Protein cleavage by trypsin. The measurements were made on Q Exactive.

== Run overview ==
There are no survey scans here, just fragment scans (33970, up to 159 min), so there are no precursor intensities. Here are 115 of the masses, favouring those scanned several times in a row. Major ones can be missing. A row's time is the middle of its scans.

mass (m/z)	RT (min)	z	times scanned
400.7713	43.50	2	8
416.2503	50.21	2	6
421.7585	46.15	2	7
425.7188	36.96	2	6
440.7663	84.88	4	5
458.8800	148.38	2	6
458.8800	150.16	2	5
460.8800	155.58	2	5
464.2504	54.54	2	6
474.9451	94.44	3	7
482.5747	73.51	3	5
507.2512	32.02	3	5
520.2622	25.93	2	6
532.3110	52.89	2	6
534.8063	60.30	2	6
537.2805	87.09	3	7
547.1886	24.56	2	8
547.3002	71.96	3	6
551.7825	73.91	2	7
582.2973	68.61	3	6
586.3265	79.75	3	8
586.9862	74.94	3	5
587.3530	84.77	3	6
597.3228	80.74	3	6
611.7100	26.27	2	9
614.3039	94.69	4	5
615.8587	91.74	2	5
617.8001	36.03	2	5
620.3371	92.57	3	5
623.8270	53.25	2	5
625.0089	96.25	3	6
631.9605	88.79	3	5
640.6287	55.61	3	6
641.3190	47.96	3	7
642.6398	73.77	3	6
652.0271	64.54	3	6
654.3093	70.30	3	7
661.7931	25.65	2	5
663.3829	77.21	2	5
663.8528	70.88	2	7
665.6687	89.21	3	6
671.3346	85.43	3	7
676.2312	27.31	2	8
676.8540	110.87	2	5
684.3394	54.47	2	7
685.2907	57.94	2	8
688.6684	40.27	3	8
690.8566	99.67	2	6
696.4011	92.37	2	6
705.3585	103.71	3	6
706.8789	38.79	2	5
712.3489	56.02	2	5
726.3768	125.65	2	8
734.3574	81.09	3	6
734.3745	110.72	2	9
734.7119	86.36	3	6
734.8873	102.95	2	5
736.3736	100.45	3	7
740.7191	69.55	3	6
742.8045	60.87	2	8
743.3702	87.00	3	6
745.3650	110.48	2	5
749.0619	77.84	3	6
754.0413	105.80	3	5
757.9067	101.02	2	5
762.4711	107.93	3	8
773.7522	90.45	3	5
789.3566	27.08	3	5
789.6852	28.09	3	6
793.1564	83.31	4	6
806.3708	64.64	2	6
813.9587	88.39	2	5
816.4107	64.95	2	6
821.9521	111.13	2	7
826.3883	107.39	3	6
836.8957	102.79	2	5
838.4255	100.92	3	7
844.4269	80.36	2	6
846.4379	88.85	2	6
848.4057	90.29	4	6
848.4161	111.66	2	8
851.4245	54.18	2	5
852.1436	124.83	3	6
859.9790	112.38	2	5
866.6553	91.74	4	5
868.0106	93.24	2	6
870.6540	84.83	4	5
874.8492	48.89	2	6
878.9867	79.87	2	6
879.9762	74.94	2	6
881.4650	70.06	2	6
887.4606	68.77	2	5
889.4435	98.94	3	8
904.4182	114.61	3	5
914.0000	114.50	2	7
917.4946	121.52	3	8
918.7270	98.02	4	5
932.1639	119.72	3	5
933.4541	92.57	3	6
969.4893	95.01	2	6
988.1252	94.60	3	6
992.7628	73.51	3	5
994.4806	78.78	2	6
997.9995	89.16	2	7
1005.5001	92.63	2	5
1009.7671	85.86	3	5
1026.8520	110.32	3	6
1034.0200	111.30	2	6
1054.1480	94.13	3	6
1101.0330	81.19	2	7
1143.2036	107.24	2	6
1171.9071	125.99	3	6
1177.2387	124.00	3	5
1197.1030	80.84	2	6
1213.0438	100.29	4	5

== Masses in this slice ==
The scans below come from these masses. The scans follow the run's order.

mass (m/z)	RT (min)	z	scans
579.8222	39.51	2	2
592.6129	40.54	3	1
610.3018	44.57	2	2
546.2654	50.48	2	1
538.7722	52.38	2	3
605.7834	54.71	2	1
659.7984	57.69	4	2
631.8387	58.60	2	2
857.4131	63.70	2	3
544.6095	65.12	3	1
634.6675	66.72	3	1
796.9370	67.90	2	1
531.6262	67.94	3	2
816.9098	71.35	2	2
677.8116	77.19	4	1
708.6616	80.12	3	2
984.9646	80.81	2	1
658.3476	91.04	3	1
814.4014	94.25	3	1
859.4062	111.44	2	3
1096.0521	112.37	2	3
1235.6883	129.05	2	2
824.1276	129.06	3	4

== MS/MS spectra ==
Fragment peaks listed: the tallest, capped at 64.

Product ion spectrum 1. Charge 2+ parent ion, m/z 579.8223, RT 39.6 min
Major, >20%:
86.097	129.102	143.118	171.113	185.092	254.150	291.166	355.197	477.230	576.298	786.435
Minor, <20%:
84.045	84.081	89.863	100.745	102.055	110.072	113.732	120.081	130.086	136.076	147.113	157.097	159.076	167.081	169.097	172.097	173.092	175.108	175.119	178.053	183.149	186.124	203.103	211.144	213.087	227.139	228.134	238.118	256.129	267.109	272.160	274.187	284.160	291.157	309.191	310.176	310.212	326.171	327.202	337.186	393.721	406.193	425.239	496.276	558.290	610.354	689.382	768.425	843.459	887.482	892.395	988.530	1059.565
Leading candidate: VATTPLVADGSK, probability 99%
Peak labels: y(1) = 147.113; y(3) = 291.166; y(4) = 406.193; y(5) = 477.230; y(6) = 576.298; y(7) = 689.382; y(8) = 786.435; y(8)++ = 393.721; y(9) = 887.482; y(10) = 988.530; y(11) = 1059.565; b(2) = 171.113; b(3) = 272.160; y(1)-H2O = 129.102; y(1)-NH3 = 130.086; y(6)-H2O = 558.290; y(8)-H2O = 768.425; b(3)-H2O = 254.150; b(4)-H2O = 355.197; a(2) = 143.118; int(AT) = 173.092; int(TT-CO) = 175.108; int(PL-CO) = 183.149; int(TT-H2O) = 185.092; int(TT) = 203.103; int(PL) = 211.144; int(PLV) = 310.212; int(PLVAD) = 496.276; immonium K-NH3 = 84.081; immonium L/I = 86.097

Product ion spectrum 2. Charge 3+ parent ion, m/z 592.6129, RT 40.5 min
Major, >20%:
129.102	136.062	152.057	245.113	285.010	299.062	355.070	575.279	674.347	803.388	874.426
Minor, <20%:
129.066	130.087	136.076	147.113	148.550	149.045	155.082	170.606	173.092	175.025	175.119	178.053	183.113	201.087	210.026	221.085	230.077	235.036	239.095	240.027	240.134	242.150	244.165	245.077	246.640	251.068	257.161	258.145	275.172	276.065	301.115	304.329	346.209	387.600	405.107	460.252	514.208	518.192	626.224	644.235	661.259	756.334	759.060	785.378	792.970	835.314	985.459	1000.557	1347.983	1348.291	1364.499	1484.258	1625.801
Leading candidate: QKC[Carbamidomethyl]DELQAEVDNAQK, probability 99%
Peak labels: y(1) = 147.113; y(2) = 275.172; y(3) = 346.209; y(4) = 460.252; y(5) = 575.279; y(6) = 674.347; y(7) = 803.388; y(8) = 874.426; b(2) = 257.161; b(5) = 661.259; y(1)-H2O = 129.102; y(1)-NH3 = 130.087; y(2)-NH3 = 258.145; y(7)-H2O = 785.378; y(9)-NH3 = 985.459; b(2)-NH3 = 240.134; b(4)-H2O = 514.208; b(5)-NH3 = 644.235; b(6)-H2O = 756.334; int(DNA) = 301.115; int(C[Carbamidomethyl]DE) = 405.107; int(C[Carbamidomethyl]DEL) = 518.192

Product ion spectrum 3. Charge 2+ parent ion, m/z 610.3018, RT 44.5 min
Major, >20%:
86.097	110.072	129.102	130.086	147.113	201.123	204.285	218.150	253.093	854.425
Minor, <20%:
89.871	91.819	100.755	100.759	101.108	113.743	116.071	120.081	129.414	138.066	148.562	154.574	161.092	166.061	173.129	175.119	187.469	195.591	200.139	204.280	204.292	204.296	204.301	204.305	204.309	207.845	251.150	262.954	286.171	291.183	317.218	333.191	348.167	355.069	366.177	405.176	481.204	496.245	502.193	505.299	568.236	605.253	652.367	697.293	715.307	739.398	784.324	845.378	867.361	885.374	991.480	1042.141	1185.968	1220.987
Leading candidate: no confident match

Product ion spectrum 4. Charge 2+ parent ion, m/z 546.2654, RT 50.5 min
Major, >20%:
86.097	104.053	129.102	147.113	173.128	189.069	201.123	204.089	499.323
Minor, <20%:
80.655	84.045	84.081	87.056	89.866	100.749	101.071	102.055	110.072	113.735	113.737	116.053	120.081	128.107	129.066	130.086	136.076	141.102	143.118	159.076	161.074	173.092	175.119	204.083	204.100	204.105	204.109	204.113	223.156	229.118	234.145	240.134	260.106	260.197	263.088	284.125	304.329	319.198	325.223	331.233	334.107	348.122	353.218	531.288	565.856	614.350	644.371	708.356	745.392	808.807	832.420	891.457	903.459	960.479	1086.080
Leading candidate: MGASMDPAALK, probability 99%
Peak labels: y(1) = 147.113; y(2) = 260.197; y(3) = 331.233; y(5) = 499.323; y(6) = 614.350; y(7) = 745.392; y(8) = 832.420; y(9) = 903.459; y(10) = 960.479; b(2) = 189.069; b(3) = 260.106; y(1)-H2O = 129.102; y(1)-NH3 = 130.086; a(2) = 161.074; int(GA-CO) = 101.071; int(GA) = 129.066; int(AS) = 159.076; int(PAA) = 240.134; int(DPA) = 284.125; int(SMD) = 334.107; int(PAAL) = 353.218; immonium K-NH3 = 84.081; immonium L/I = 86.097; immonium M = 104.053

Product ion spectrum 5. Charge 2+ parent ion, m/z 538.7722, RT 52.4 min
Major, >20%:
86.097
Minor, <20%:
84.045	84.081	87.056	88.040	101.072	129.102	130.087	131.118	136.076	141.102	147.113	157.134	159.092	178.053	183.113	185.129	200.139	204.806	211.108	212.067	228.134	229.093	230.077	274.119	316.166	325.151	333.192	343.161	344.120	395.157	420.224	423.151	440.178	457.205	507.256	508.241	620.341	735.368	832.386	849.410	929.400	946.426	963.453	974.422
Leading candidate: LNNDLSSWK, probability 99%
Peak labels: y(1) = 147.113; y(2) = 333.192; y(3) = 420.224; y(4) = 507.256; y(5) = 620.341; y(6) = 735.368; y(7) = 849.410; y(8) = 963.453; b(2) = 228.134; b(4) = 457.205; y(1)-H2O = 129.102; y(1)-NH3 = 130.087; y(2)-NH3 = 316.166; y(7)-NH3 = 832.386; y(8)-NH3 = 946.426; b(2)-NH3 = 211.108; b(3)-NH3 = 325.151; b(4)-NH3 = 440.178; a(2) = 200.139; int(NN) = 229.093; int(ND) = 230.077; int(SW) = 274.119; int(NDL) = 343.161; int(NND) = 344.120; immonium K-NH3 = 84.081; immonium L/I = 86.097; immonium N = 87.056; immonium D = 88.040; immonium W = 159.092

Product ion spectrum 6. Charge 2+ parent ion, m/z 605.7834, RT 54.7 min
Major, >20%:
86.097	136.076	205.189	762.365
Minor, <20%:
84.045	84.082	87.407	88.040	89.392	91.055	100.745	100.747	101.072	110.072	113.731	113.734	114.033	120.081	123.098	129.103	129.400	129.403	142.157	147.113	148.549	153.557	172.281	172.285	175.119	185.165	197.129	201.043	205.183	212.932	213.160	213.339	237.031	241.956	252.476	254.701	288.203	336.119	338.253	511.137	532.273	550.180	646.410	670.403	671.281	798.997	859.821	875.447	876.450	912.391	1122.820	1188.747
Leading candidate: DGYLTEDEIR, probability 65%
Peak labels: y(1) = 175.119; y(2) = 288.203; y(4) = 532.273; y(6) = 762.365; y(7) = 875.447; b(3) = 336.119; a(1) = 88.040; immonium E-H2O = 84.045; immonium L/I = 86.097; immonium Y = 136.076; y(7) isotope = 876.450

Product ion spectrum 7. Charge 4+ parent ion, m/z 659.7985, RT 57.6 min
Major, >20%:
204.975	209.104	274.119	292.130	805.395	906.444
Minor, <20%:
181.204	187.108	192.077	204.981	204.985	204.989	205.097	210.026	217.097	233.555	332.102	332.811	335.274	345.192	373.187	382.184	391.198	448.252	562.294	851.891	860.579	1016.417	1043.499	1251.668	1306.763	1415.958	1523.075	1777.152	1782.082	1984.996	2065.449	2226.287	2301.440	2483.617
Leading candidate: unknown

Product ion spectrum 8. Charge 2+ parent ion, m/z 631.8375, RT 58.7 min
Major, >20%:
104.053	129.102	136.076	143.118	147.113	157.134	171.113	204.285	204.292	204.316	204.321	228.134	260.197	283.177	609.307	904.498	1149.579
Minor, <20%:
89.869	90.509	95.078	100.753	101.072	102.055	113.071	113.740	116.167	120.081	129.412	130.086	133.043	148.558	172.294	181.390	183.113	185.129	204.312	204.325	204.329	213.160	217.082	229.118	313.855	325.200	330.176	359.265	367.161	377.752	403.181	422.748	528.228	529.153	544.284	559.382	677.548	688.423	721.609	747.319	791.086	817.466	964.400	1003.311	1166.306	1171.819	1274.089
Leading candidate: LGGMSEETVVLK, probability 99%
Peak labels: y(1) = 147.113; y(2) = 260.197; y(3) = 359.265; y(5) = 559.382; y(6) = 688.423; y(7) = 817.466; y(8) = 904.498; y(11) = 1149.579; b(2) = 171.113; b(3) = 228.134; y(1)-H2O = 129.102; y(1)-NH3 = 130.086; a(2) = 143.118; immonium E = 102.055; immonium M = 104.053

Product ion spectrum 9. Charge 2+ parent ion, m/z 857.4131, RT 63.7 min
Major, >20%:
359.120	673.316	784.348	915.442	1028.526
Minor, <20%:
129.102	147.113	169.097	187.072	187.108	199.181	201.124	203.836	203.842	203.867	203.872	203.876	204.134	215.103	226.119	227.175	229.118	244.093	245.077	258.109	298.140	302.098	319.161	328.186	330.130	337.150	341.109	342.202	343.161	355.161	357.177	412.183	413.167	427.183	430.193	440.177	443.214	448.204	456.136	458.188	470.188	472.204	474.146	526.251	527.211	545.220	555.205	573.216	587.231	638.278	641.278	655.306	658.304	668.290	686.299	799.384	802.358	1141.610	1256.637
Leading candidate: GGEDVDIIIEPQEDGK, probability 99%
Peak labels: y(1) = 147.113; y(2) = 204.134; y(3) = 319.161; y(4) = 448.204; y(6) = 673.316; y(7) = 802.358; y(8) = 915.442; y(9) = 1028.526; y(10) = 1141.610; y(11) = 1256.637; b(3) = 244.093; b(4) = 359.120; b(5) = 458.188; b(6) = 573.216; b(7) = 686.299; b(8) = 799.384; y(1)-H2O = 129.102; y(2)-NH3 = 187.108; y(4)-H2O = 430.193; y(6)-H2O = 655.306; y(7)-H2O = 784.348; b(4)-H2O = 341.109; b(5)-H2O = 440.177; b(6)-H2O = 555.205; b(7)-H2O = 668.290; a(6) = 545.220; a(7) = 658.304; int(GE) = 187.072; int(II-CO) = 199.181; int(DI-CO) = 201.124; int(DV) = 215.103; int(PQ) = 226.119; int(II) = 227.175; int(DI) = 229.118; int(ED) = 245.077; int(QE) = 258.109; int(GED) = 302.098; int(VDI) = 328.186; int(DVD) = 330.130; int(EPQ-H2O) = 337.150; int(DII) = 342.202; int(EPQ) = 355.161; int(DVDI) = 443.214; int(PQED) = 470.188; int(PQEDG) = 527.211

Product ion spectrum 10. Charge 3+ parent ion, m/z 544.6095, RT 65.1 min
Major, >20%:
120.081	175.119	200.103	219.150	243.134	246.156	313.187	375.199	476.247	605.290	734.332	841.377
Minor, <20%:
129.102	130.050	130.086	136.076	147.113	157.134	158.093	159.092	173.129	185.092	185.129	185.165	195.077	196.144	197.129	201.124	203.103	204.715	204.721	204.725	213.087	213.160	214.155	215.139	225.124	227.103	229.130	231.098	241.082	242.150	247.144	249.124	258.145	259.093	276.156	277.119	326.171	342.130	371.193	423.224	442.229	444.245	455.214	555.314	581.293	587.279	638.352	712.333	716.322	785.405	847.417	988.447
Leading candidate: IAQLETELEETEAR, probability 99%
Peak labels: y(1) = 175.119; y(2) = 246.156; y(3) = 375.199; y(4) = 476.247; y(5) = 605.290; y(6) = 734.332; y(7) = 847.417; b(2) = 185.129; b(3) = 313.187; b(5) = 555.314; b(7) = 785.405; y(1)-NH3 = 158.093; y(2)-NH3 = 229.130; y(5)-H2O = 587.279; y(6)-H2O = 716.322; b(6)-H2O = 638.352; a(2) = 157.134; int(AQ) = 200.103; int(ET-CO) = 203.103; int(ET-H2O) = 213.087; int(QL-CO) = 214.155; int(LE-CO) = 215.139; int(LE-H2O) = 225.124; int(ET) = 231.098; int(EE-H2O) = 241.082; int(QL) = 242.150; int(LE) = 243.134; int(EE) = 259.093; int(QLE) = 371.193; int(AQLE) = 442.229

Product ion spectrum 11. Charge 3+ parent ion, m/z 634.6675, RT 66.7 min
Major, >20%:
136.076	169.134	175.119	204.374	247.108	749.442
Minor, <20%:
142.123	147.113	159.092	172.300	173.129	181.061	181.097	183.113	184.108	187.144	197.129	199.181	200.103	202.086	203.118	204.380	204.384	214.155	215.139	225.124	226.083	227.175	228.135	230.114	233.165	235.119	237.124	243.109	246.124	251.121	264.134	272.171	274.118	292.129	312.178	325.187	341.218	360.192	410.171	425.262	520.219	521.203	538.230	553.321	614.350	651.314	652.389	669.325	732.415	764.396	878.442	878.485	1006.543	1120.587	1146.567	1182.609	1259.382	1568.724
Leading candidate: QYYTLLNQEPVQIHR, probability 99%
Peak labels: y(1) = 175.119; y(2) = 312.178; y(3) = 425.262; y(4) = 553.321; y(5) = 652.389; y(6) = 749.442; y(7) = 878.485; y(8) = 1006.543; y(9) = 1120.587; b(2) = 292.129; b(5) = 669.325; y(6)-NH3 = 732.415; b(2)-H2O = 274.118; b(4)-H2O = 538.230; b(5)-H2O = 651.314; b(6)-H2O = 764.396; b(7)-H2O = 878.442; a(2) = 264.134; int(PV-CO) = 169.134; int(TL-CO) = 187.144; int(PV) = 197.129; int(LL-CO) = 199.181; int(TL) = 215.139; int(LL) = 227.175; int(LN) = 228.135; int(NQ) = 243.109; int(PVQ) = 325.187; int(LLN) = 341.218; immonium Y = 136.076

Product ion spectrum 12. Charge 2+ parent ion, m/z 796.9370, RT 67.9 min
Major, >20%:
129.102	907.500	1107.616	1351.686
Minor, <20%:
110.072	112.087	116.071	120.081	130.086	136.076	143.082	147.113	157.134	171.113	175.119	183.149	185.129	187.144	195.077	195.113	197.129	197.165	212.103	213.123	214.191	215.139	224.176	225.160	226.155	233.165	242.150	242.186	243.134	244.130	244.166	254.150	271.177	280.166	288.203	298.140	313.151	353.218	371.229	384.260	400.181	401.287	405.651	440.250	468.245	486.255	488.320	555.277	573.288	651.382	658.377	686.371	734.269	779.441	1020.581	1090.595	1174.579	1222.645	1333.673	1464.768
Leading candidate: KLEDSIQQYSLLR, probability 99%
Peak labels: y(1) = 175.119; y(2) = 288.203; y(3) = 401.287; y(4) = 488.320; y(5) = 651.382; y(6) = 779.441; y(7) = 907.500; y(8) = 1020.581; y(9) = 1107.616; y(10) = 1222.645; y(11) = 1351.686; y(12) = 1464.768; b(2) = 242.186; b(3) = 371.229; b(4) = 486.255; b(5) = 573.288; b(6) = 686.371; y(2)-NH3 = 271.177; y(3)-NH3 = 384.260; y(9)-NH3 = 1090.595; y(11)-H2O = 1333.673; b(2)-H2O = 224.176; b(2)-NH3 = 225.160; b(3)-H2O = 353.218; b(4)-H2O = 468.245; b(5)-H2O = 555.277; b(10)-H2O = 1174.579; a(2) = 214.191; a(6) = 658.377; int(LE-CO) = 215.139; int(IQ) = 242.150; int(LE) = 243.134; immonium R-NH3 = 112.087; immonium Y = 136.076

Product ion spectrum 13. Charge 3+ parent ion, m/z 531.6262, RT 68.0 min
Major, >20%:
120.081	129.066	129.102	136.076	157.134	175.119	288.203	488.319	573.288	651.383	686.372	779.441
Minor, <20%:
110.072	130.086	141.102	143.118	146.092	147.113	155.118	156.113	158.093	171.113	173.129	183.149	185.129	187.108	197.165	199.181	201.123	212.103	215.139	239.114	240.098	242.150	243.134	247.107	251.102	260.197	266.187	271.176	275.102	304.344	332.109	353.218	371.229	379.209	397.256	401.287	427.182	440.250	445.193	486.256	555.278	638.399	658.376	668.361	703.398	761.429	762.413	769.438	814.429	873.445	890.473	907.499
The same neutral mass as scan 12, at another charge and at about the same time. Recurring here: scan 12's b(6), y(1), y(2), y(3), y(4), y(5), y(6) and y(7).
Leading candidate: KLEDSIQQYSLLR, probability 99%
Peak labels: y(1) = 175.119; y(2) = 288.203; y(3) = 401.287; y(4) = 488.319; y(5) = 651.383; y(6) = 779.441; y(7) = 907.499; b(3) = 371.229; b(4) = 486.256; b(5) = 573.288; b(6) = 686.372; b(7) = 814.429; y(1)-NH3 = 158.093; y(2)-NH3 = 271.176; y(6)-H2O = 761.429; y(6)-NH3 = 762.413; y(7)-NH3 = 890.473; b(3)-H2O = 353.218; b(5)-H2O = 555.278; b(6)-H2O = 668.361; a(6) = 658.376; int(SI-CO) = 173.129; int(SI) = 201.123; int(LE-CO) = 215.139; int(IQ) = 242.150; int(LE) = 243.134; int(YS) = 251.102; int(EDS) = 332.109; int(LEDS) = 445.193; immonium Y = 136.076

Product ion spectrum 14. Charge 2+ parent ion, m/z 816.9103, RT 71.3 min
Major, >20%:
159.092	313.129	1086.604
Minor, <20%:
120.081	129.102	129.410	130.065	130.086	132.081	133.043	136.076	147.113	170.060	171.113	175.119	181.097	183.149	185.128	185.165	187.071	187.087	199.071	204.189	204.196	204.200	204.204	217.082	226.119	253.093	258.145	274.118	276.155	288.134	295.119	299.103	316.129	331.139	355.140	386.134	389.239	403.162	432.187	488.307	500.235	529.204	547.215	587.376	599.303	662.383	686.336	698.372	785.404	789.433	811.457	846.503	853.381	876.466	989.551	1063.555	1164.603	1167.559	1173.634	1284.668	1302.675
Leading candidate: GSWESPISSDVVIEK, probability 99%
Peak labels: y(1) = 147.113; y(2) = 276.155; y(3) = 389.239; y(4) = 488.307; y(5) = 587.376; y(7) = 789.433; y(8) = 876.466; y(9) = 989.551; y(10) = 1086.604; y(11) = 1173.634; y(12) = 1302.675; b(3) = 331.139; b(5) = 547.215; y(1)-H2O = 129.102; y(1)-NH3 = 130.086; y(2)-H2O = 258.145; y(12)-H2O = 1284.668; b(3)-H2O = 313.129; b(5)-H2O = 529.204; int(ES-H2O) = 199.071; int(ES) = 217.082; int(SW) = 274.118; int(WE-CO) = 288.134; int(WE) = 316.129; int(SWE) = 403.162; int(PISSD) = 500.235; int(PISSDV) = 599.303; immonium W = 159.092

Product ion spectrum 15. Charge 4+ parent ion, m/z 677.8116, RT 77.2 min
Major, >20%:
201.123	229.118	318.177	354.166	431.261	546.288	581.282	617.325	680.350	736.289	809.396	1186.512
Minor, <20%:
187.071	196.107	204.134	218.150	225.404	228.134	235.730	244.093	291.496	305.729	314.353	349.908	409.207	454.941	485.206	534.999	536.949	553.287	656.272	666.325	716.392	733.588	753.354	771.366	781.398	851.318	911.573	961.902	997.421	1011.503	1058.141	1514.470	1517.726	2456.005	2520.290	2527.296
Leading candidate: RGYGFVEFDDYRDADDAVADLNGK, probability 90%
Peak labels: y(2) = 204.134; y(3) = 318.177; y(4) = 431.261; y(5) = 546.288; y(6) = 617.325; y(7) = 716.392; b(5) = 581.282; b(6) = 680.350; b(7) = 809.396; b(10) = 1186.512; a(5) = 553.287; a(7) = 781.398; int(DA) = 187.071; int(VE-CO) = 201.123; int(LN) = 228.134; int(VE) = 229.118

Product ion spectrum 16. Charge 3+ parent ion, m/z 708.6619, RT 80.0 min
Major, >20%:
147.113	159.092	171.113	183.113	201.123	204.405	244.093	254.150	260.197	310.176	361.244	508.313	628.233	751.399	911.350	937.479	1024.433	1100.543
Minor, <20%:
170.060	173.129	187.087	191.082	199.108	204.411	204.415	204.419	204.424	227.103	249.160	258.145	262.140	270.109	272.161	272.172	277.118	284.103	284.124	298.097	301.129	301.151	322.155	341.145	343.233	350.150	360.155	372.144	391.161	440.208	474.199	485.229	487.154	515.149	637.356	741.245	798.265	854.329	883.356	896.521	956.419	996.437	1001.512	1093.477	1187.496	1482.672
Leading candidate: IGC[Carbamidomethyl]HC[Carbamidomethyl]PEGLYWNEFTLK, probability 99%
Peak labels: y(1) = 147.113; y(2) = 260.197; y(3) = 361.244; y(4) = 508.313; y(5) = 637.356; y(6) = 751.399; y(7) = 937.479; y(8) = 1100.543; b(2) = 171.113; b(5) = 628.233; b(7) = 854.329; b(8) = 911.350; b(9) = 1024.433; b(10) = 1187.496; y(3)-H2O = 343.233; y(5)-H2O++ = 310.176; a(8) = 883.356; a(9) = 996.437; int(PE-CO) = 199.108; int(PE) = 227.103; int(NE) = 244.093; int(EF) = 277.118; int(PEG) = 284.124; int(C[Carbamidomethyl]H) = 298.097; int(WN) = 301.129; int(YW-CO) = 322.155; int(YW) = 350.150; int(NEF) = 391.161; int(GC[Carbamidomethyl]HC[Carbamidomethyl]) = 515.149; immonium W = 159.092

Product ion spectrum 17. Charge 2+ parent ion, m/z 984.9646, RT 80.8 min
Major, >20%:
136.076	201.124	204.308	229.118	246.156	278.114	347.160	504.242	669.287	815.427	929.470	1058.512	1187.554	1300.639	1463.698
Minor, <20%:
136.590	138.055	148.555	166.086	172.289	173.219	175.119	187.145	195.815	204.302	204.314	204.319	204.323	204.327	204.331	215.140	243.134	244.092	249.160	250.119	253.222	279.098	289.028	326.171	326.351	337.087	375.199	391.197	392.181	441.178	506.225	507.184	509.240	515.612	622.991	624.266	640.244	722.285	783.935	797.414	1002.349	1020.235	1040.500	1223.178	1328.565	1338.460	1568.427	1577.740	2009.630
Leading candidate: DLYNYLEENPTIEEAR, probability 99%
Peak labels: y(1) = 175.119; y(2) = 246.156; y(3) = 375.199; y(4) = 504.242; y(7) = 815.427; y(8) = 929.470; y(9) = 1058.512; y(10) = 1187.554; y(11) = 1300.639; y(12) = 1463.698; y(13) = 1577.740; b(2) = 229.118; b(3) = 392.181; b(4) = 506.225; b(5) = 669.287; y(7)-H2O = 797.414; y(9)-H2O = 1040.500; a(2) = 201.124; int(TI-CO) = 187.145; int(TI) = 215.140; int(LE) = 243.134; int(EN) = 244.092; int(YN-CO) = 250.119; int(YN) = 278.114; int(LYN) = 391.197; int(YNY) = 441.178; immonium Y = 136.076

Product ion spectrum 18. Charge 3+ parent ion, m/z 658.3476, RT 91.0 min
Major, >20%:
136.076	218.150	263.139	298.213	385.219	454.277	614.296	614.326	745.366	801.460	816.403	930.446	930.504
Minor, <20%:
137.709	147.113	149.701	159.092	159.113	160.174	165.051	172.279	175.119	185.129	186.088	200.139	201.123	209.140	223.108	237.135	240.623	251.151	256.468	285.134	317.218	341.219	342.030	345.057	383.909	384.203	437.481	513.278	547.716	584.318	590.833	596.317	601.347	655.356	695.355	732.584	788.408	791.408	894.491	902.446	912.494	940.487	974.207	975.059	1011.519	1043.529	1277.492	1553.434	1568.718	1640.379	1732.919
Leading candidate: RLDQTMANIESLFHVAK, probability 99%
Peak labels: y(1) = 147.113; y(2) = 218.150; y(3) = 317.218; y(3)++ = 159.113; y(4) = 454.277; y(5) = 601.347; y(7) = 801.460; y(8) = 930.504; b(3) = 385.219; b(4) = 513.278; b(5) = 614.326; b(6) = 745.366; b(7) = 816.403; b(8) = 930.446; b(9) = 1043.529; y(2)-H2O = 200.139; y(2)-NH3 = 201.123; y(5)-NH3 = 584.318; y(8)-H2O = 912.494; b(5)-H2O = 596.317; a(7) = 788.408; a(8) = 902.446; int(AN) = 186.088; int(HV-CO) = 209.140; int(HV) = 237.135; int(FH) = 285.134; int(FHV) = 384.203

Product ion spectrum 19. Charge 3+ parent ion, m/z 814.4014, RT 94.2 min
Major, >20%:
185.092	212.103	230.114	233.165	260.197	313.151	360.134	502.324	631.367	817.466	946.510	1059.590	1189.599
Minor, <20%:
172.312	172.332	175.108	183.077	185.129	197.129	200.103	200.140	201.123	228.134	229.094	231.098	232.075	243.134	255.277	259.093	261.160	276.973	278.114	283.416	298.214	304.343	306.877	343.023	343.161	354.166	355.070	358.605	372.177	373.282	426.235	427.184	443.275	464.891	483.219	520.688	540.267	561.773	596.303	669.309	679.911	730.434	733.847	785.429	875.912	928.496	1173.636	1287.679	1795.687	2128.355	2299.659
Leading candidate: GATTSTLC[Carbamidomethyl]AQYNNLESVEELLK, probability 99%
Peak labels: y(2) = 260.197; y(3) = 373.282; y(4) = 502.324; y(5) = 631.367; y(6) = 730.434; y(7) = 817.466; y(8) = 946.510; y(9) = 1059.590; y(10) = 1173.636; y(11) = 1287.679; b(3) = 230.114; y(8)-H2O = 928.496; b(3)-H2O = 212.103; b(4)-H2O = 313.151; int(AQ) = 200.103; int(NL-CO) = 200.140; int(NL) = 228.134; int(NN) = 229.094; int(EE-CO) = 231.098; int(C[Carbamidomethyl]A) = 232.075; int(LE) = 243.134; int(EE) = 259.093; int(YN) = 278.114; int(EEL-H2O) = 354.166; int(C[Carbamidomethyl]AQ) = 360.134; int(EEL) = 372.177

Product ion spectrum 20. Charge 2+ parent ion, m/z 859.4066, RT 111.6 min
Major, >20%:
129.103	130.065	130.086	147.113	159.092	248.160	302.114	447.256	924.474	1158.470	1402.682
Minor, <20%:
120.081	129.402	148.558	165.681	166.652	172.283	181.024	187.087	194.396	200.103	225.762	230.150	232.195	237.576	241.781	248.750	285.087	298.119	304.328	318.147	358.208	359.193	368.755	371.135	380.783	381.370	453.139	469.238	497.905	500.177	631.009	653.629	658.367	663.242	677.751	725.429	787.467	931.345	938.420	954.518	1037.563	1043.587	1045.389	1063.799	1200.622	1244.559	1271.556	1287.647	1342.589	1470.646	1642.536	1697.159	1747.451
Leading candidate: unidentified

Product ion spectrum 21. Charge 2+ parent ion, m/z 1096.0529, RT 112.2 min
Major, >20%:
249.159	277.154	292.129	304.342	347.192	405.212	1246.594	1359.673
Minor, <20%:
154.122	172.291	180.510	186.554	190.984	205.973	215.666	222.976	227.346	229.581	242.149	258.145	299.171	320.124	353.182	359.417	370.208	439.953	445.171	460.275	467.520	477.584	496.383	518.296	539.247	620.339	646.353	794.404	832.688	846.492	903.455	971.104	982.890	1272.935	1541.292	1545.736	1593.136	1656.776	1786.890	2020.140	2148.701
Leading candidate: LYQLQGEIDDLEQWIAEK, probability 99%
Peak labels: y(3) = 347.192; y(4) = 460.275; y(7) = 903.455; y(10) = 1246.594; y(11) = 1359.673; y(15) = 1786.890; b(2) = 277.154; b(3) = 405.212; b(4) = 518.296; b(5) = 646.353; b(13) = 1545.736; y(2)-H2O = 258.145; y(14)-NH3 = 1656.776; a(2) = 249.159; int(QL) = 242.149; int(YQ) = 292.129; int(LQG) = 299.171; int(QLQ) = 370.208

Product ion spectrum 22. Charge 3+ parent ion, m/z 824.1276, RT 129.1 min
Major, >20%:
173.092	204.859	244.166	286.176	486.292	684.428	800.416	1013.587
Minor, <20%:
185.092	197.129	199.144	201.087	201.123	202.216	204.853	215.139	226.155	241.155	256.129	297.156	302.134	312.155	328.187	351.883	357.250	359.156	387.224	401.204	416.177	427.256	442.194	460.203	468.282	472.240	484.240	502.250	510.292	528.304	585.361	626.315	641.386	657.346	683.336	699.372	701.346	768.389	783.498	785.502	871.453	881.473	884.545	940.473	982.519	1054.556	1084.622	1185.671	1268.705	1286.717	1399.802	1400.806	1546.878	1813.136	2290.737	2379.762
Leading candidate: TAITDAAGVASLLTTAETVVVEIPK, probability 99%
Peak labels: y(2) = 244.166; y(3) = 357.250; y(4) = 486.292; y(5) = 585.361; y(6) = 684.428; y(7) = 783.498; y(8) = 884.545; y(9) = 1013.587; y(10) = 1084.622; y(11) = 1185.671; y(12) = 1286.717; y(13) = 1399.802; b(2) = 173.092; b(3) = 286.176; b(4) = 387.224; b(5) = 502.250; b(8) = 701.346; b(9) = 800.416; b(10) = 871.453; y(2)-H2O = 226.155; y(4)-H2O = 468.282; y(12)-H2O = 1268.705; b(5)-H2O = 484.240; b(7)-H2O = 626.315; b(8)-H2O = 683.336; b(11)-H2O = 940.473; int(IT-H2O) = 197.129; int(VV) = 199.144; int(AE) = 201.087; int(SL) = 201.123; int(IT) = 215.139; int(TAE) = 302.134; int(VVE) = 328.187; int(TDAA) = 359.156; int(AITD) = 401.204; int(VVVE) = 427.256; y(13) isotope = 1400.806

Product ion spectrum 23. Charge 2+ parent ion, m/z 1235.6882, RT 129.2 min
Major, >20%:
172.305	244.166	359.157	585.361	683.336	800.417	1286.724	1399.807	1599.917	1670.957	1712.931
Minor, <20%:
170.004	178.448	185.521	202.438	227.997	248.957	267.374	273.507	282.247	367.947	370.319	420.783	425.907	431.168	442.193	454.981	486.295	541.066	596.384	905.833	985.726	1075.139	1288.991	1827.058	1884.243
Same neutral mass as scan 22, at another charge and at about the same time. Shared peaks include scan 22's b(9), y(2), y(4), y(5), y(12) and y(13).
Leading candidate: TAITDAAGVASLLTTAETVVVEIPK, probability 90%
Peak labels: y(2) = 244.166; y(4) = 486.295; y(5) = 585.361; y(12) = 1286.724; y(13) = 1399.807; y(15) = 1599.917; y(16) = 1670.957; y(18) = 1827.058; b(9) = 800.417; b(8)-H2O = 683.336; int(TDAA) = 359.157

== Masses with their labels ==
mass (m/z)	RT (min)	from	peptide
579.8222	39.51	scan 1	VATTPLVADGSK
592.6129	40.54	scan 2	QKC[Carbamidomethyl]DELQAEVDNAQK
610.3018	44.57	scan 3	not assigned
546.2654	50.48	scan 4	MGASMDPAALK
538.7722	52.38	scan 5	LNNDLSSWK
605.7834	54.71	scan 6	DGYLTEDEIR (uncertain)
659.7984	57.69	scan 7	not assigned
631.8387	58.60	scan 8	LGGMSEETVVLK
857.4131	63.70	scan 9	GGEDVDIIIEPQEDGK
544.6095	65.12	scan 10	IAQLETELEETEAR
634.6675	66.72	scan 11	QYYTLLNQEPVQIHR
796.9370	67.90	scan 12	KLEDSIQQYSLLR
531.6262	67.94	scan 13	KLEDSIQQYSLLR
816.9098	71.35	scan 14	GSWESPISSDVVIEK
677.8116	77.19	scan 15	RGYGFVEFDDYRDADDAVADLNGK
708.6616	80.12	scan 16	IGC[Carbamidomethyl]HC[Carbamidomethyl]PEGLYWNEFTLK
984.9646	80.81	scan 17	DLYNYLEENPTIEEAR
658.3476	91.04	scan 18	RLDQTMANIESLFHVAK
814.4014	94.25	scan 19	GATTSTLC[Carbamidomethyl]AQYNNLESVEELLK
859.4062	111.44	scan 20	not assigned
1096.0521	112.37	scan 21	LYQLQGEIDDLEQWIAEK
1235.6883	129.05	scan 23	TAITDAAGVASLLTTAETVVVEIPK
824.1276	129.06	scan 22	TAITDAAGVASLLTTAETVVVEIPK